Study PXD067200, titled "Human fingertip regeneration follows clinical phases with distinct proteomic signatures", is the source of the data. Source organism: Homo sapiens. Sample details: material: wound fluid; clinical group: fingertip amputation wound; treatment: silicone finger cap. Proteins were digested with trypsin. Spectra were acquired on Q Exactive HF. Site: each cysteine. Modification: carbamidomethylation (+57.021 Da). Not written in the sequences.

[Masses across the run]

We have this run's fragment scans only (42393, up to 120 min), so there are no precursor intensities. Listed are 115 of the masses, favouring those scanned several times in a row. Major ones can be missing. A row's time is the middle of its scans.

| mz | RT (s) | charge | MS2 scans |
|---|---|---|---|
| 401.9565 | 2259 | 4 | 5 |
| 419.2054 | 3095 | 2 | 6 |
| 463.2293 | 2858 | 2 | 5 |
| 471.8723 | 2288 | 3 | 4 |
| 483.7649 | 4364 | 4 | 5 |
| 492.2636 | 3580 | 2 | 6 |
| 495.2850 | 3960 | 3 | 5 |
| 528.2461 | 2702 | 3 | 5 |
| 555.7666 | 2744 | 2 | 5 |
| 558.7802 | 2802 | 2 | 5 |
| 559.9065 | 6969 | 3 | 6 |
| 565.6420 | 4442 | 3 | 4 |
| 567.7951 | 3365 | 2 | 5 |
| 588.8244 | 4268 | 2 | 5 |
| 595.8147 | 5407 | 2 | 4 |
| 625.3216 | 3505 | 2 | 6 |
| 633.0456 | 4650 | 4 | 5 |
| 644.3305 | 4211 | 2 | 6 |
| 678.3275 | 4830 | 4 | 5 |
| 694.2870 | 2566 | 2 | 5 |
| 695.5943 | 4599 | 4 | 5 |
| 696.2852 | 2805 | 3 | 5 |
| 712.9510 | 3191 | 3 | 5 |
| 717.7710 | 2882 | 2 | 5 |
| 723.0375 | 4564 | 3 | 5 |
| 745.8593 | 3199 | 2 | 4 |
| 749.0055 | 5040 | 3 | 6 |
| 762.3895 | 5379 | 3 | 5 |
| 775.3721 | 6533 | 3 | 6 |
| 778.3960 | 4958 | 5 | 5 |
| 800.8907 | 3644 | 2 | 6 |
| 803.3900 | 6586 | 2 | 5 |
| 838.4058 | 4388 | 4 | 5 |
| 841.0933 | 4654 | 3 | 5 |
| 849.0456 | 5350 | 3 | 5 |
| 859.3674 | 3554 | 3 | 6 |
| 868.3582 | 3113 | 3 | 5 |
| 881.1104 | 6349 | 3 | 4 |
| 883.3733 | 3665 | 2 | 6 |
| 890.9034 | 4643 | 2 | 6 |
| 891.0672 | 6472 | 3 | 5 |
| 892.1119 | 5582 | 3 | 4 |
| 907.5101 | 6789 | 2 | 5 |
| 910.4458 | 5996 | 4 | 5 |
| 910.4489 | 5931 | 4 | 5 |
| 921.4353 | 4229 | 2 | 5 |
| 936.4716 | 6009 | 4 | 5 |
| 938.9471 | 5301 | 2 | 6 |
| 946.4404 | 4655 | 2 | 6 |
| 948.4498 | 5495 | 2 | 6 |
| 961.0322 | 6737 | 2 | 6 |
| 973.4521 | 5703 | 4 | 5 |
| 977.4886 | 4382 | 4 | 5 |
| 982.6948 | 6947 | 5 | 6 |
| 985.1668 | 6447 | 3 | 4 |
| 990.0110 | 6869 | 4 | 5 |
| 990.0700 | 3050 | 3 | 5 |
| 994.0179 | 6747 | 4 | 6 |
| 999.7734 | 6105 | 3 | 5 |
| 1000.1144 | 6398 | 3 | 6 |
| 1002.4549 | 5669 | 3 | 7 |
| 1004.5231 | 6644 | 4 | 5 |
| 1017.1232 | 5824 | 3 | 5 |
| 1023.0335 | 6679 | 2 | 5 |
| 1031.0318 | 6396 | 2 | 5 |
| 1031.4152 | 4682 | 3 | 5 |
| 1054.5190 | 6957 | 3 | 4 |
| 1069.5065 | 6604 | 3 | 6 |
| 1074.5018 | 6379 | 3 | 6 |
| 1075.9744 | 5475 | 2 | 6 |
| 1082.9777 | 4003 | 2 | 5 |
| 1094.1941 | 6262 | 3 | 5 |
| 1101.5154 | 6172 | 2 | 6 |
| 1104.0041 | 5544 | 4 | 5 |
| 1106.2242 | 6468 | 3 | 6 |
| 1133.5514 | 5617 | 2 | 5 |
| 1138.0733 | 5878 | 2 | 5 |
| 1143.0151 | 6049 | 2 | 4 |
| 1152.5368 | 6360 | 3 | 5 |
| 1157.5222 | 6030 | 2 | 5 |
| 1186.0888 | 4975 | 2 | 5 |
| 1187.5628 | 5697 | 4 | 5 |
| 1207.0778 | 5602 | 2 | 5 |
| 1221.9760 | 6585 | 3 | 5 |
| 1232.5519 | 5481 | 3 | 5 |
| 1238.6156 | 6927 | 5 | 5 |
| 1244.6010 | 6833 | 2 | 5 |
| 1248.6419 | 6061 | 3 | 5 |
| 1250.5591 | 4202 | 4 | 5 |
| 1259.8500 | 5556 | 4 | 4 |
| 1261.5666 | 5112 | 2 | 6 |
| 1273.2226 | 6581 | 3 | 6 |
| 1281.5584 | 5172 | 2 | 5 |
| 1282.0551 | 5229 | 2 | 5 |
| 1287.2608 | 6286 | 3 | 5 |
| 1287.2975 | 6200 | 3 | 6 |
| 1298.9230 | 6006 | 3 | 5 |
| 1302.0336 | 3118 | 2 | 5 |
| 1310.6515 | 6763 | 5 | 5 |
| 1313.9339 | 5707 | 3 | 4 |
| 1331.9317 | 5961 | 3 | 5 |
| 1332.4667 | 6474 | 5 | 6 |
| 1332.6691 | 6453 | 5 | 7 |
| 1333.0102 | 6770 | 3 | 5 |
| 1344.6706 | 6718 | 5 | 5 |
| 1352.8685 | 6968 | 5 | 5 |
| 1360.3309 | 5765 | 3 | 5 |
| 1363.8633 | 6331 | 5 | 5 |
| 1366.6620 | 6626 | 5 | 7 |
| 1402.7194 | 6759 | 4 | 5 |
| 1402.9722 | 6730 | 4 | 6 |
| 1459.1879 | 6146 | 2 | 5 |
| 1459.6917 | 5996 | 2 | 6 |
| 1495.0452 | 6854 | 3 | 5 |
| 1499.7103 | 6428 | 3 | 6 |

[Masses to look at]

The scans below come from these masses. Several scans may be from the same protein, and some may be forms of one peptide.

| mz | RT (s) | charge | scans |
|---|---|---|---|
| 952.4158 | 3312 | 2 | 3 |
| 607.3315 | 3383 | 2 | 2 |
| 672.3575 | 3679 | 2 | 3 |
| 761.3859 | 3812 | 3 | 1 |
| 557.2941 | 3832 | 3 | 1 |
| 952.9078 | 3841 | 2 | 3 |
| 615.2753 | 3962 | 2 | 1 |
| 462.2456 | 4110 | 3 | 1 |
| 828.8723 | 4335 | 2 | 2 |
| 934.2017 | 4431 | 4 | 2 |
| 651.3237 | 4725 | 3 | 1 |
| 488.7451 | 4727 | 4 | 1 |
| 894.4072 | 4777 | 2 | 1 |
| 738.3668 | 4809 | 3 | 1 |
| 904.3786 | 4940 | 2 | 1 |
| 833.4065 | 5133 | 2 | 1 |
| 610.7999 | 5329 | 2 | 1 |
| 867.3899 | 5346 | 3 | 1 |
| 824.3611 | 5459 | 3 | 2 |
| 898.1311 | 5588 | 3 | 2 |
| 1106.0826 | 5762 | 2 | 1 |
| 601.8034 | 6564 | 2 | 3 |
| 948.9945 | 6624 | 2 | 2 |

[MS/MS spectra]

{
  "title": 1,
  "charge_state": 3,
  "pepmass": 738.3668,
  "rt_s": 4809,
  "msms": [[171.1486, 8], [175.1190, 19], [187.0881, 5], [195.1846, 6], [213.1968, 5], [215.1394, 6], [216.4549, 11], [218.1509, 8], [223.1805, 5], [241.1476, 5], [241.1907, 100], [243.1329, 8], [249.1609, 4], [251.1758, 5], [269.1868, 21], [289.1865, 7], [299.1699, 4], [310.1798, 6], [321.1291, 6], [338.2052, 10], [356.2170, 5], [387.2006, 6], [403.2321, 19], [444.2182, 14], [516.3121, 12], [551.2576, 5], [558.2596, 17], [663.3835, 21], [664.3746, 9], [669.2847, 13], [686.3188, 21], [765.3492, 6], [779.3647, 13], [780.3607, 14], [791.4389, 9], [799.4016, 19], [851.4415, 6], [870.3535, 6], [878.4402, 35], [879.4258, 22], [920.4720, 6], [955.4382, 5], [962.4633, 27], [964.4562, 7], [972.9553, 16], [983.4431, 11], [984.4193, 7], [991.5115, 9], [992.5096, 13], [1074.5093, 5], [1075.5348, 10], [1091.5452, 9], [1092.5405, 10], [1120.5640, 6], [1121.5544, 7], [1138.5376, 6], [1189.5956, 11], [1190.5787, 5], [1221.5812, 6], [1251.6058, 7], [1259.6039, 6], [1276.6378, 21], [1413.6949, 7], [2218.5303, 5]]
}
Rank 1: (ac)-LISVDTEHSNIYLQNGPDR
Confidence in the match: 80%
Source protein: Ceruloplasmin (CP, P00450), if the peptide is right
Fragment assignments: y(1) at 175.1190; a(2) at 241.1907; b(2)-H2O at 251.1758; b(2) at 269.1868; b(3)-H2O at 338.2052; b(3) at 356.2170; y(3) at 387.2006; y(4) at 444.2182; y(5) at 558.2596; y(6)-NH3 at 669.2847; y(6) at 686.3188; y(7) at 799.4016; y(8) at 962.4633; y(17)-NH3++ at 964.4562; y(17)++ at 972.9553; y(9) at 1075.5348; b(10) at 1138.5376; y(10) at 1189.5956; b(11) at 1251.6058; y(11)-NH3 at 1259.6039; y(11) at 1276.6378; y(12) at 1413.6949

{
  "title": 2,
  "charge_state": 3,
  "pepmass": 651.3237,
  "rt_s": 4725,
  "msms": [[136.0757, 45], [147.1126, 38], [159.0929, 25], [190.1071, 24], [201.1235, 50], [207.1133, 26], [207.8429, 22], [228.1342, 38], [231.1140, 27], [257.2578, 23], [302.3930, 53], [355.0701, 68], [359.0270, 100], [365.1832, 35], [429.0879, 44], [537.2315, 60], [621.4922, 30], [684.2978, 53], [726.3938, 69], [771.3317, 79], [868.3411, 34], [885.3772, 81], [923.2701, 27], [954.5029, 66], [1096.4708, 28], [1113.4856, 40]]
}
Rank 1: KHEAFLLDLNSFGDSMK
Confidence in the match: 99%
Source protein: Spectrin alpha chain, erythrocytic 1 (SPTA1, P02549)
Fragment assignments: y(1) at 147.1126; internal LN at 228.1342; y(3) at 365.1832; y(5) at 537.2315; y(6) at 684.2978; b(6) at 726.3938; y(7) at 771.3317; y(8)-NH3 at 868.3411; y(8) at 885.3772; b(8) at 954.5029; y(10)-NH3 at 1096.4708; y(10) at 1113.4856

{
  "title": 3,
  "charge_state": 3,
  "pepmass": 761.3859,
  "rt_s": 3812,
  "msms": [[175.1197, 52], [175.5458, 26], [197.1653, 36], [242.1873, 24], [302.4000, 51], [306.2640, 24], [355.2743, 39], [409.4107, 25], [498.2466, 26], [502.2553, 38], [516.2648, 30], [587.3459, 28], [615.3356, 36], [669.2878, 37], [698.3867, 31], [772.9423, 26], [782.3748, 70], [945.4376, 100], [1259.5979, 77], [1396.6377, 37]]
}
Rank 1: KLISVDTEHSNIYLQN(-nh3)GPDR
Confidence in the match: 25%
Other candidates: KLISVDTEHSNIYLQ(-nh3)NGPDR (15%)
These differ only in where the modification sits.
Source protein: Ceruloplasmin (CP, P00450), if the peptide is right
Fragment assignments (top candidate): y(1) at 175.1197; b(2) at 242.1873; b(3) at 355.2743; y(6) at 669.2878; y(7) at 782.3748; y(8) at 945.4376; y(11) at 1259.5979; y(12) at 1396.6377

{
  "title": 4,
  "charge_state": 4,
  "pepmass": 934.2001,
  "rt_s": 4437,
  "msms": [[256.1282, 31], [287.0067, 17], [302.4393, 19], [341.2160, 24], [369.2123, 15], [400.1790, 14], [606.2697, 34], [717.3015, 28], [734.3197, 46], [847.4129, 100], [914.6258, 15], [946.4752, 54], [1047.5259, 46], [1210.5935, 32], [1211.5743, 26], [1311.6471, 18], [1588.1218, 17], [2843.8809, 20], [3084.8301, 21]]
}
Rank 1: TPGIWLLHCHVTDHIHAGM(ox)ETTYTVLQNEDTK
Confidence in the match: 90%
Source protein: Ceruloplasmin (CP, P00450)
Fragment assignments: b(3) at 256.1282; a(4) at 341.2160; b(4) at 369.2123; y(5) at 606.2697; y(6)-NH3 at 717.3015; y(7) at 847.4129; y(8) at 946.4752; y(9) at 1047.5259; y(10) at 1210.5935; y(31)+++ at 1211.5743; y(11) at 1311.6471

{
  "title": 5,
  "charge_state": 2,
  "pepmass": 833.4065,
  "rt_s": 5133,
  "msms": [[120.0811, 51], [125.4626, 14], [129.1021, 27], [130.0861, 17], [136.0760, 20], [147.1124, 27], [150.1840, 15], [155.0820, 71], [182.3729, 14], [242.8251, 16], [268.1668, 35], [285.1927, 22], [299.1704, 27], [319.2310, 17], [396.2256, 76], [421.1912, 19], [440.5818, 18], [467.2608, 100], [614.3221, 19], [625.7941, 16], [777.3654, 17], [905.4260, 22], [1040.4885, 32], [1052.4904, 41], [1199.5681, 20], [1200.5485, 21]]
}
Rank 1: (+26)-AGLQAFFQVQECNK
Confidence in the match: 90%
Source protein: Ceruloplasmin (CP, P00450)
Fragment assignments: imm F at 120.0811; y(1)-H2O at 129.1021; y(1)-NH3 at 130.0861; y(1) at 147.1124; b(2) at 155.0820; b(3) at 268.1668; internal GLQ at 299.1704; b(4) at 396.2256; y(3) at 421.1912; b(5) at 467.2608; b(6) at 614.3221; y(6) at 777.3654; y(7) at 905.4260; y(8) at 1052.4904; y(9) at 1199.5681

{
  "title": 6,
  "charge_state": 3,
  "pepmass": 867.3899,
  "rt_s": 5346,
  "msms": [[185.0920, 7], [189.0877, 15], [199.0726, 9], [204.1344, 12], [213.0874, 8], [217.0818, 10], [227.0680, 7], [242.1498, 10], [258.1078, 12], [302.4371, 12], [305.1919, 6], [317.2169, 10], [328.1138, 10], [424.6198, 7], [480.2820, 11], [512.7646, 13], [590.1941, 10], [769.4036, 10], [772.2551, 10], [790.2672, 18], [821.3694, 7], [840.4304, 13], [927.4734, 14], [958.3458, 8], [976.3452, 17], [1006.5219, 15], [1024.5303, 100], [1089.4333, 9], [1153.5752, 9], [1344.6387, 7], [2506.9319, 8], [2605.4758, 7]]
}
Rank 1: DTEDEEAWIQETEPSATSTYLGK
Confidence in the match: 99%
Source protein: Spectrin alpha chain, erythrocytic 1 (SPTA1, P02549)
Fragment assignments: internal PS at 185.0920; a(2) at 189.0877; b(2)-H2O at 199.0726; y(2) at 204.1344; b(2) at 217.0818; internal IQ at 242.1498; internal QE at 258.1078; y(3) at 317.2169; b(3)-H2O at 328.1138; y(4) at 480.2820; y(10)++ at 512.7646; b(5) at 590.1941; y(7) at 769.4036; b(7)-H2O at 772.2551; b(7) at 790.2672; y(8) at 840.4304; y(9) at 927.4734; b(8)-H2O at 958.3458; b(8) at 976.3452; y(10)-H2O at 1006.5219; y(10) at 1024.5303; b(9) at 1089.4333; y(11) at 1153.5752

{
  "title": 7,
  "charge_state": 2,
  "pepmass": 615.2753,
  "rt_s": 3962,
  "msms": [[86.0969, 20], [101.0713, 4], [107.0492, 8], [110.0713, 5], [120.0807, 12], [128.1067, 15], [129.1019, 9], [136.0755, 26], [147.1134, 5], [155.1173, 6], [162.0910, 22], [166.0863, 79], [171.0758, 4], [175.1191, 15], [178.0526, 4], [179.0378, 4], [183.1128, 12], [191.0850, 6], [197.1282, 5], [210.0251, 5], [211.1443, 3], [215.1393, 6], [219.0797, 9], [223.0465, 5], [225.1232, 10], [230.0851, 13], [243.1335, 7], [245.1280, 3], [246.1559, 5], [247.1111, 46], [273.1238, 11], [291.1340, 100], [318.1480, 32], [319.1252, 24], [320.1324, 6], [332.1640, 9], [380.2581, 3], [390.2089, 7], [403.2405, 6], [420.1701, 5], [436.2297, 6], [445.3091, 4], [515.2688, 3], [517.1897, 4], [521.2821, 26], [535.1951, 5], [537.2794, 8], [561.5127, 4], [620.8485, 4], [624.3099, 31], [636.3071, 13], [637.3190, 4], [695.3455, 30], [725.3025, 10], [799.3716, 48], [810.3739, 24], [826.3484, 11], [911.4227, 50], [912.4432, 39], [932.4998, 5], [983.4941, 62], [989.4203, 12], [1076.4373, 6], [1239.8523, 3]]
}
Rank 1: (+26)-EYTDASFTNR
Confidence in the match: 80%
Source protein: Ceruloplasmin (CP, P00450), if the peptide is right
Fragment assignments: imm F at 120.0807; imm Y at 136.0755; y(1) at 175.1191; a(2) at 291.1340; b(2) at 319.1252; y(3) at 390.2089; b(3) at 420.1701; b(4)-H2O at 517.1897; b(4) at 535.1951; y(4) at 537.2794; y(5) at 624.3099; y(6) at 695.3455; y(7) at 810.3739; y(8) at 911.4227

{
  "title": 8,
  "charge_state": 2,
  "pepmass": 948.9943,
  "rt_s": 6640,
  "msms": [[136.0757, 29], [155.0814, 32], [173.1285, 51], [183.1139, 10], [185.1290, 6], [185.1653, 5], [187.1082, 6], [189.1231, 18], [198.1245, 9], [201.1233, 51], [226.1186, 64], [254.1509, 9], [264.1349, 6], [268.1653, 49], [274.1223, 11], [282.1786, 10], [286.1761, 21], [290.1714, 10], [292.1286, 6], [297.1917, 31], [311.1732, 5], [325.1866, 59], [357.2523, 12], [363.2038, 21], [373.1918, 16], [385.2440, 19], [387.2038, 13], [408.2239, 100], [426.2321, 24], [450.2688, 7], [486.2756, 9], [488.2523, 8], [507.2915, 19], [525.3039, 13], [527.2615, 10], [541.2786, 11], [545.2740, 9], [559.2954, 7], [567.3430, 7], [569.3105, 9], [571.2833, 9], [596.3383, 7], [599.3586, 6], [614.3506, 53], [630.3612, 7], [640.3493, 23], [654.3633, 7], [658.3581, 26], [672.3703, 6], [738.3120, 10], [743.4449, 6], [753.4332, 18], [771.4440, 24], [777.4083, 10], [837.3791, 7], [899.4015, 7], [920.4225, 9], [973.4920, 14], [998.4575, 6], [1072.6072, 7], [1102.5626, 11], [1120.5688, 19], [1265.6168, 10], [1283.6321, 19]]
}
Rank 1: ATLVCLISDFYPGAVTVA
Confidence in the match: 99%
Source protein: Immunoglobulin lambda-1 light chain (P0DOX8) (or a close relative)
Fragment assignments: imm Y at 136.0757; b(2)-H2O at 155.0814; y(2) at 189.1231; internal PGA at 226.1186; b(3)-H2O at 268.1653; b(3) at 286.1761; y(3) at 290.1714; internal PGAV at 325.1866; internal LVC at 373.1918; b(4) at 385.2440; internal CLI at 387.2038; internal PGAVT at 426.2321; internal LVCL at 486.2756; internal PGAVTV at 525.3039; b(5)-H2O at 527.2615; b(5) at 545.2740; y(7)-H2O at 596.3383; y(7) at 614.3506; a(6) at 630.3612; b(6)-H2O at 640.3493; b(6) at 658.3581; a(7) at 743.4449; b(7)-H2O at 753.4332; b(7) at 771.4440; y(8) at 777.4083; b(9) at 973.4920; b(10)-H2O at 1102.5626; b(10) at 1120.5688; b(11)-H2O at 1265.6168; b(11) at 1283.6321

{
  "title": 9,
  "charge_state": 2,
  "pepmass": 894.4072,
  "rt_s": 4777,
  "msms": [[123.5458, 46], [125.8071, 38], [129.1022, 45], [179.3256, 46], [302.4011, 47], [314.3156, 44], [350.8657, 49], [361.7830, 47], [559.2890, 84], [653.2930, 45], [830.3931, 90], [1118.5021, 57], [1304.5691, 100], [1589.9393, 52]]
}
Rank 1: GPDTLWQCPSSPWEK
Confidence in the match: 90%
Source protein: Scavenger receptor cysteine-rich type 1 protein M130 (CD163, Q86VB7)
Fragment assignments: y(1)-H2O at 129.1022; y(4) at 559.2890; y(7) at 830.3931; y(9) at 1118.5021; y(10) at 1304.5691

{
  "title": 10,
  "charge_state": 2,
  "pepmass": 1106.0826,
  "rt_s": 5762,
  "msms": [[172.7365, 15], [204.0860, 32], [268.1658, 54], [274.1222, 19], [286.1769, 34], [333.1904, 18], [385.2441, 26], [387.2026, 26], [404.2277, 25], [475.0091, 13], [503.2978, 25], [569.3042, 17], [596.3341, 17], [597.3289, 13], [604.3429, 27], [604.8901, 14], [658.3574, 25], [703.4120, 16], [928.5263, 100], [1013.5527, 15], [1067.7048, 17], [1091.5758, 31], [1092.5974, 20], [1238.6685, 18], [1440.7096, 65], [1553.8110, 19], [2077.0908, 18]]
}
Against scan 8, this peptide measures about 314.18 Da heavier. Shared peaks include that scan's b(3), b(4) and b(6). Moved by the same mass: that scan's y(2) to 503.2978 (y(4) here), y(3) to 604.3429 (y(5) here), y(7) to 928.5263 (y(9) here), y(8) to 1091.5758 (y(10) here).
Rank 1: ATLVCLISDFYPGAVTVAWK
Confidence in the match: 99%
Source protein: Immunoglobulin lambda-1 light chain (P0DOX8) (or a close relative)
Fragment assignments: b(3)-H2O at 268.1658; internal CL at 274.1222; b(3) at 286.1769; y(2) at 333.1904; b(4) at 385.2441; y(3)-NH3 at 387.2026; y(3) at 404.2277; y(4) at 503.2978; y(5) at 604.3429; b(6) at 658.3574; y(6) at 703.4120; y(9) at 928.5263; y(10) at 1091.5758; y(11) at 1238.6685; y(13) at 1440.7096; y(14) at 1553.8110

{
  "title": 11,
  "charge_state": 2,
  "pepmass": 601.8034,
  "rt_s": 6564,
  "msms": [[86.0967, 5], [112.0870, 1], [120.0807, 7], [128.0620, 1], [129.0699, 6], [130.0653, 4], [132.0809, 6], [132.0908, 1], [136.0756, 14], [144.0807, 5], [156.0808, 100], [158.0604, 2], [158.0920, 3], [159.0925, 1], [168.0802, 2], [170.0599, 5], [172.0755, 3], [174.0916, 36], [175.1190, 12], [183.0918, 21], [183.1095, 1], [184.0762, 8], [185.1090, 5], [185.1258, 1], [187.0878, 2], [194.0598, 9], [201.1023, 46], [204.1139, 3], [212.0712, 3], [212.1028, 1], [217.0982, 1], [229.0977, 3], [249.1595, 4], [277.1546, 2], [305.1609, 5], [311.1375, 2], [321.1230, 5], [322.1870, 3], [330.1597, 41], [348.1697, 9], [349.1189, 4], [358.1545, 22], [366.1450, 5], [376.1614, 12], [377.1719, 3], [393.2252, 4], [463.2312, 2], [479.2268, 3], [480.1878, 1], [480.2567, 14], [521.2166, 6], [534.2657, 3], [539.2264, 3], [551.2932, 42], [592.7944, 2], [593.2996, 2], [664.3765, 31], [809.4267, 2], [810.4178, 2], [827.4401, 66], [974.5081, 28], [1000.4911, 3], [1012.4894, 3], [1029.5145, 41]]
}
Rank 1: (ac)-WFYIASAFR
Confidence in the match: 85%
Source protein: Alpha-1-acid glycoprotein 1 (ORM1, P02763) (or a close relative)
Fragment assignments: imm L/I at 86.0967; imm R-NH3 at 112.0870; imm F at 120.0807; imm Y at 136.0756; y(1)-NH3 at 158.0920; imm W at 159.0925; y(1) at 175.1190; a(1) at 201.1023; b(1) at 229.0977; internal YI-CO at 249.1595; internal YI at 277.1546; y(2)-NH3 at 305.1609; internal FY at 311.1375; y(2) at 322.1870; a(2) at 348.1697; b(2)-H2O at 358.1545; b(2) at 376.1614; y(3) at 393.2252; y(4)-NH3 at 463.2312; y(4) at 480.2567; b(3)-H2O at 521.2166; y(5)-NH3 at 534.2657; b(3) at 539.2264; y(5) at 551.2932; parent-H2O++ at 592.7944; parent-H2O++ isotope at 593.2996; y(6) at 664.3765; y(7)-H2O at 809.4267; y(7)-NH3 at 810.4178; y(7) at 827.4401; y(8) at 974.5081

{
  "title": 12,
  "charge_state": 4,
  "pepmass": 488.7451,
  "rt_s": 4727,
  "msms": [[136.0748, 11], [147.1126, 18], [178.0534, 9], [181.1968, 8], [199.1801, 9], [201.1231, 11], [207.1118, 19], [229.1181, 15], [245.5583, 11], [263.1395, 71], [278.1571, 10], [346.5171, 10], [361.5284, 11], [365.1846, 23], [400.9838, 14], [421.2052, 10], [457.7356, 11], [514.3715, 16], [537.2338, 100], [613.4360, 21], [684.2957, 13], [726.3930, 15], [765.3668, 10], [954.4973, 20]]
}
The same neutral mass as scan 2, at another charge and at about the same time. Shared peaks include scan 2's b(6), b(8), y(1), y(3), y(5) and y(6).
Rank 1: KHEAFLLDLNSFGDSMK
Confidence in the match: 90%
Source protein: Spectrin alpha chain, erythrocytic 1 (SPTA1, P02549)
Fragment assignments: y(1) at 147.1126; internal LD-CO at 201.1231; internal LD at 229.1181; y(3) at 365.1846; y(5) at 537.2338; y(6) at 684.2957; b(6) at 726.3930; b(8) at 954.4973

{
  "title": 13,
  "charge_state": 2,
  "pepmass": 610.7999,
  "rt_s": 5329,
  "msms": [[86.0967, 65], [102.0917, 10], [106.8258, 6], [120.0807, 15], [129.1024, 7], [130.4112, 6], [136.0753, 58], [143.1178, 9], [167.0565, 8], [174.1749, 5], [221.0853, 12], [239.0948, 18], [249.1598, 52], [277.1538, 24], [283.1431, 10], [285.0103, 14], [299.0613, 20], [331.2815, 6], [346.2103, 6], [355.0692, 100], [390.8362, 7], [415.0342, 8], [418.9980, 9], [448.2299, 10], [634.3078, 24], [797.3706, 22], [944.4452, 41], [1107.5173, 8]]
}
Rank 1: IYFYWLCR
Confidence in the match: 80%
Other candidates: IYFYWICR (20%)
Mass alone cannot separate the I and L versions.
Source protein: NADPH oxidase 2 (CYBB, P04839) (or a close relative)
Fragment assignments (top candidate): imm L/I at 86.0967; imm F at 120.0807; imm Y at 136.0753; a(2) at 249.1598; b(2) at 277.1538; y(3) at 448.2299; y(4) at 634.3078; y(5) at 797.3706; y(6) at 944.4452; y(7) at 1107.5173

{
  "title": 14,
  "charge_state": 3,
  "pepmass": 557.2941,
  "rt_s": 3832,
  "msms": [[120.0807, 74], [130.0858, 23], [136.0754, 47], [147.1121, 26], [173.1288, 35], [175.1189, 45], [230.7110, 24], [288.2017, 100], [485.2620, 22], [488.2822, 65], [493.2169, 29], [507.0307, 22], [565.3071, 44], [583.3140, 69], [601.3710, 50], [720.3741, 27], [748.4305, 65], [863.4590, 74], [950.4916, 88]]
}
Rank 1: ERLPSHSDFLAELR
Confidence in the match: 99%
Source protein: Integrin alpha-M (ITGAM, P11215)
Fragment assignments: imm F at 120.0807; y(1) at 175.1189; y(2) at 288.2017; y(4) at 488.2822; b(5)-H2O at 565.3071; b(5) at 583.3140; y(5) at 601.3710; b(6) at 720.3741; y(6) at 748.4305; y(7) at 863.4590; y(8) at 950.4916

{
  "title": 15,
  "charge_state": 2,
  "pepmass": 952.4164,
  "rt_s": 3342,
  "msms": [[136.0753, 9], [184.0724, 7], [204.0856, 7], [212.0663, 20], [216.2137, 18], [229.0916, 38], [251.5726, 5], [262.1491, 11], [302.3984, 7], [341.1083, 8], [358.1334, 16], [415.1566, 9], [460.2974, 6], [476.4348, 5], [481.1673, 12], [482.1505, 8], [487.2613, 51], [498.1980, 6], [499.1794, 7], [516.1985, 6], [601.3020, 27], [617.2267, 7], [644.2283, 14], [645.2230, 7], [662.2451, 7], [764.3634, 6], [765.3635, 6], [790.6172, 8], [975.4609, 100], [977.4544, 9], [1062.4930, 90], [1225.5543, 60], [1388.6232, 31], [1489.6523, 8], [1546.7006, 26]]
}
Rank 1: NNEGTYYSPNYNPQSR
Confidence in the match: 99%
Source protein: Ceruloplasmin (CP, P00450)
Fragment assignments: imm Y at 136.0753; b(2)-NH3 at 212.0663; b(2) at 229.0916; y(2) at 262.1491; b(3)-NH3 at 341.1083; b(3) at 358.1334; b(4) at 415.1566; y(4) at 487.2613; b(5)-H2O at 498.1980; b(5)-NH3 at 499.1794; b(5) at 516.1985; y(5) at 601.3020; b(6)-NH3 at 662.2451; y(6) at 764.3634; y(8) at 975.4609; y(9) at 1062.4930; y(10) at 1225.5543; y(11) at 1388.6232; y(12) at 1489.6523; y(13) at 1546.7006

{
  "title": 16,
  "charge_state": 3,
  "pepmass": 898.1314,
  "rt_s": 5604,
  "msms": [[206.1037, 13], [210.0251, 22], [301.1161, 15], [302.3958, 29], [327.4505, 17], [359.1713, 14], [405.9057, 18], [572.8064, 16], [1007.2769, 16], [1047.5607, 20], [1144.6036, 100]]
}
Rank 1: LLTCIEPPQPRQDVLNWLNEEK
Confidence in the match: 60%
Source protein: Serine/threonine-protein phosphatase 6 regulatory subunit 3 (PPP6R3, Q5H9R7), if the peptide is right
Fragment assignments: y(9)++ at 572.8064; y(9) at 1144.6036

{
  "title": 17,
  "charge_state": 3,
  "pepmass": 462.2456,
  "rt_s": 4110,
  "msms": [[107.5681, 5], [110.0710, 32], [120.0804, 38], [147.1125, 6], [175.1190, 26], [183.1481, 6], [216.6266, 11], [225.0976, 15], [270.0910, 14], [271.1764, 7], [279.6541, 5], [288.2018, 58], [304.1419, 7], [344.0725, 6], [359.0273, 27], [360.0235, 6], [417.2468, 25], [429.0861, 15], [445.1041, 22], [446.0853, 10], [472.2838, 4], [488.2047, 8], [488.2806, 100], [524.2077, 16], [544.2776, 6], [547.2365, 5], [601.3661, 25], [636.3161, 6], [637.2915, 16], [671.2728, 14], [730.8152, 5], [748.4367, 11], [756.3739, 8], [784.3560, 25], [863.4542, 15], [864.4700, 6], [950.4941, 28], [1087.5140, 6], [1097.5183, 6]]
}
Relative to scan 14, the neutral mass is about 285.15 Da lighter. Recurring here: that scan's y(1), y(2), y(4), y(5), y(6), y(7) and y(8).
Rank 1: LPSHSDFLAELR
Confidence in the match: 99%
Source protein: Integrin alpha-M (ITGAM, P11215)
Fragment assignments: imm H at 110.0710; imm F at 120.0804; y(1) at 175.1190; a(2) at 183.1481; internal SH at 225.0976; y(2)-NH3 at 271.1764; y(2) at 288.2018; y(3) at 417.2468; y(4) at 488.2806; internal PSHSD at 524.2077; y(9)++ at 544.2776; y(5) at 601.3661; y(11)++ at 636.3161; b(6) at 637.2915; internal PSHSDF at 671.2728; y(6) at 748.4367; b(7) at 784.3560; y(7) at 863.4542; y(8) at 950.4941; b(10) at 1097.5183

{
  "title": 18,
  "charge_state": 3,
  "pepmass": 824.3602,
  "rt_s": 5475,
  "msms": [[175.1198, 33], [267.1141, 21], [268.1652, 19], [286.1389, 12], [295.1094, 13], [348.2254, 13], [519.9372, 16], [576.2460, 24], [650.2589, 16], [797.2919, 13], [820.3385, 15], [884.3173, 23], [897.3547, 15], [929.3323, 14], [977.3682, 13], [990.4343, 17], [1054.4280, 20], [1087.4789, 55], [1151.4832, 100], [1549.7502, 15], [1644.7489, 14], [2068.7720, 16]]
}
Rank 1: MYSVNGYTFGSLPGLSM(ox)CAEDR
Confidence in the match: 90%
Source protein: Ceruloplasmin (CP, P00450)
Fragment assignments: y(1) at 175.1198; a(2) at 267.1141; internal LPG at 268.1652; b(2) at 295.1094; y(10)++ at 576.2460; y(5) at 650.2589; y(6) at 797.2919; y(7) at 884.3173; y(9)-CH4SO at 990.4343; y(9) at 1054.4280; y(10)-CH4SO at 1087.4789; y(10) at 1151.4832

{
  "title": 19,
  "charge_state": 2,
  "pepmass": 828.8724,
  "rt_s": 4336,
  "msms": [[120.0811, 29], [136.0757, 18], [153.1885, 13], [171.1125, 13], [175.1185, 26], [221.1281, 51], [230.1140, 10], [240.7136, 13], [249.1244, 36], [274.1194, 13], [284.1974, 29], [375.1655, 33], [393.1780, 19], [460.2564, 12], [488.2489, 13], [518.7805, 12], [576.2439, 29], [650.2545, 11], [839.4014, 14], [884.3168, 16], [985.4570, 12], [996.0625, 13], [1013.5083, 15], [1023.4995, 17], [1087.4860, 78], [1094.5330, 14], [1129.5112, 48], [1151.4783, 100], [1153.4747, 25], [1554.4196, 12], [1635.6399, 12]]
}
Compared with scan 18, the neutral mass is about 814.33 Da lighter. The peaks in common include scan 18's y(1), y(5), y(7), y(10) and y(10)++.
Rank 1: TFGSLPGLSM(ox)CAEDR
Confidence in the match: 90%
Source protein: Ceruloplasmin (CP, P00450)
Fragment assignments: imm F at 120.0811; internal GL at 171.1125; y(1) at 175.1185; a(2) at 221.1281; b(2) at 249.1244; b(4)-H2O at 375.1655; b(4) at 393.1780; b(5)-H2O at 488.2489; y(10)++ at 576.2439; y(5) at 650.2545; y(7) at 884.3168; y(10)-CH4SO at 1087.4860; y(10) at 1151.4783

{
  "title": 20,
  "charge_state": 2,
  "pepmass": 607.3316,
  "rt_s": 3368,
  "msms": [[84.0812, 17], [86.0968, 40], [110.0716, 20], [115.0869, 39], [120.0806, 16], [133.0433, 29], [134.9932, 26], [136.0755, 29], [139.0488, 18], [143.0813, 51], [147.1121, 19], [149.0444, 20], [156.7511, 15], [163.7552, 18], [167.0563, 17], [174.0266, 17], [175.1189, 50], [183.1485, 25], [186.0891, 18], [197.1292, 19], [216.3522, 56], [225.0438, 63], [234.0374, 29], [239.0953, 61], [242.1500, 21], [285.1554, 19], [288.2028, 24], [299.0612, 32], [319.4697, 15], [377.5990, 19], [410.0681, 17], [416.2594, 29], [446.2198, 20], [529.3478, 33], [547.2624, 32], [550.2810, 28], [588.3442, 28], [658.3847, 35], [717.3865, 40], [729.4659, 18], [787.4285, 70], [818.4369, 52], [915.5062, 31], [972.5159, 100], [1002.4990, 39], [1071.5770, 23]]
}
Rank 1: AAVGQEEIQLR
Confidence in the match: 99%
Source protein: Spectrin alpha chain, erythrocytic 1 (SPTA1, P02549)
Fragment assignments: imm L/I at 86.0968; a(2) at 115.0869; b(2) at 143.0813; y(1) at 175.1189; b(3) at 242.1500; internal VGQ at 285.1554; y(2) at 288.2028; y(3) at 416.2594; y(4) at 529.3478; y(5) at 658.3847; y(6) at 787.4285; y(8) at 972.5159; y(9) at 1071.5770

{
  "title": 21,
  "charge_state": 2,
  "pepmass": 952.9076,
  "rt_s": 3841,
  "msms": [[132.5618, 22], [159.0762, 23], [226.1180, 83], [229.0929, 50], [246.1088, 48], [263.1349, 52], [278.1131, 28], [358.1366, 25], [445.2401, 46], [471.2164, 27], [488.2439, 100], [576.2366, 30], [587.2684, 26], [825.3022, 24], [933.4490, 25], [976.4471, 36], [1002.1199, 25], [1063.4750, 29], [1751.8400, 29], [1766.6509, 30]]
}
Rank 1: NNEGTYYSPNYNPQSR(cit)
Confidence in the match: 40%
Source protein: Ceruloplasmin (CP, P00450), if the peptide is right
Fragment assignments: y(1)-NH3 at 159.0762; internal PQ at 226.1180; b(2) at 229.0929; y(2)-NH3 at 246.1088; y(2) at 263.1349; internal NY at 278.1131; b(3) at 358.1366; y(4)-NH3 at 471.2164; y(4) at 488.2439; b(7)-NH3 at 825.3022; y(8) at 976.4471; y(9) at 1063.4750

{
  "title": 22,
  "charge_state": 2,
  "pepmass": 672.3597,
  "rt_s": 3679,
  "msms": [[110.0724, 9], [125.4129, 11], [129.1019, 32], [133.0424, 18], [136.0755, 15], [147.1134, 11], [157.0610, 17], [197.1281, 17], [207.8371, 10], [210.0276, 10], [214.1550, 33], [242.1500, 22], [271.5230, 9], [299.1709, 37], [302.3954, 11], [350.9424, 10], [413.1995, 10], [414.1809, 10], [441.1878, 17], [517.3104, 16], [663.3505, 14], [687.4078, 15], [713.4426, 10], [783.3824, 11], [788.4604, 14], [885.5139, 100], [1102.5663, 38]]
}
Rank 1: QLGCPTAVTAIGR
Confidence in the match: 99%
Source protein: Scavenger receptor cysteine-rich type 1 protein M130 (CD163, Q86VB7)
Fragment assignments: imm C(cam) at 133.0424; a(2) at 214.1550; b(2) at 242.1500; b(3) at 299.1709; b(4)-H2O at 441.1878; y(5) at 517.3104; parent-H2O++ at 663.3505; y(7) at 687.4078; y(8) at 788.4604; y(9) at 885.5139; y(11) at 1102.5663

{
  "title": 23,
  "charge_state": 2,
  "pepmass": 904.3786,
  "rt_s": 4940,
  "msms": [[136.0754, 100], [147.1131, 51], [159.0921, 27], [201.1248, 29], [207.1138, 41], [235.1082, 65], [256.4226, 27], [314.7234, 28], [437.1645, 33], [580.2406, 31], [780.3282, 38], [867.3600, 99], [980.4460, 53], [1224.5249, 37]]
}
Rank 1: FSSDFDELSGWM(ox)NEK
Confidence in the match: 99%
Source protein: Spectrin alpha chain, erythrocytic 1 (SPTA1, P02549)
Fragment assignments: y(1) at 147.1131; imm W at 159.0921; a(2) at 207.1138; b(2) at 235.1082; b(4) at 437.1645; y(6) at 780.3282; y(7) at 867.3600; y(8) at 980.4460; y(10) at 1224.5249

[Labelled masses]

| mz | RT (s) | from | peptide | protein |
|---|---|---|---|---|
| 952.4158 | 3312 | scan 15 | NNEGTYYSPNYNPQSR | CP |
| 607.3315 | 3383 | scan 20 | AAVGQEEIQLR | SPTA1 |
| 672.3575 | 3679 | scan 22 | QLGCPTAVTAIGR | CD163 |
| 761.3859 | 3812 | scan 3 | KLISVDTEHSNIYLQN(-nh3)GPDR (only a guess) | CP, if the peptide is right |
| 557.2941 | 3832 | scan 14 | ERLPSHSDFLAELR | ITGAM |
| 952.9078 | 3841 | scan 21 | NNEGTYYSPNYNPQSR(cit) (only a guess) | CP, if the peptide is right |
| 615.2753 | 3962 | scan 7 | (+26)-EYTDASFTNR (uncertain) | CP, if the peptide is right |
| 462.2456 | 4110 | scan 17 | LPSHSDFLAELR | ITGAM |
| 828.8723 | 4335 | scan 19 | TFGSLPGLSM(ox)CAEDR | CP |
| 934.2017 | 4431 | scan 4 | TPGIWLLHCHVTDHIHAGM(ox)ETTYTVLQNEDTK | CP |
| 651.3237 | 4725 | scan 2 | KHEAFLLDLNSFGDSMK | SPTA1 |
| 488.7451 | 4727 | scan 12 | KHEAFLLDLNSFGDSMK | SPTA1 |
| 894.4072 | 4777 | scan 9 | GPDTLWQCPSSPWEK | CD163 |
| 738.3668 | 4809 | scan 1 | (ac)-LISVDTEHSNIYLQNGPDR (uncertain) | CP, if the peptide is right |
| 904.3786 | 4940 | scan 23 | FSSDFDELSGWM(ox)NEK | SPTA1 |
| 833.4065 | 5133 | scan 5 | (+26)-AGLQAFFQVQECNK | CP |
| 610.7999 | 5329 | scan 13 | IYFYWLCR (I or L uncertain) | CYBB (or a close relative) |
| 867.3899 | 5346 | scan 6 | DTEDEEAWIQETEPSATSTYLGK | SPTA1 |
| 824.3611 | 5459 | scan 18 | MYSVNGYTFGSLPGLSM(ox)CAEDR | CP |
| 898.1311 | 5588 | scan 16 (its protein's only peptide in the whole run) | LLTCIEPPQPRQDVLNWLNEEK (uncertain) | PPP6R3, if the peptide is right (rests on one peptide) |
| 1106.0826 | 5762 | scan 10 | ATLVCLISDFYPGAVTVAWK | Immunoglobulin lambda-1 light chain (P0DOX8) (or a close relative) |
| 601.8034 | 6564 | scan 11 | (ac)-WFYIASAFR | ORM1 (or a close relative) |
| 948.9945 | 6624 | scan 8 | ATLVCLISDFYPGAVTVA | Immunoglobulin lambda-1 light chain (P0DOX8) (or a close relative) |

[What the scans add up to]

- Scans 2, 6, 12, 20 and 23: 4 peptides of Spectrin alpha chain, erythrocytic 1 (SPTA1, P02549). These scans cover residues 375-389, 801-823, 940-956 and 1783-1793 of its 2419 residues.
- Scans 4, 5, 15, 18 and 19: 5 peptides of Ceruloplasmin (CP, P00450). These scans cover residues 259-280, 346-359, 485-500 and 1032-1063 of its 1065 residues. Scans 1, 3, 7 and 21 may belong here too.
- Scans 8 and 10: 2 peptides of Immunoglobulin lambda-1 light chain (P0DOX8). These scans cover residues 134-153 of its 216 residues. Each could also come from a close relative.
- Scans 9 and 22: 2 peptides of Scavenger receptor cysteine-rich type 1 protein M130 (CD163, Q86VB7). These scans cover residues 306-318 and 898-912 of its 1156 residues.
- Scans 14 and 17: 2 peptides of Integrin alpha-M (ITGAM, P11215). These scans cover residues 1002-1015 of its 1152 residues.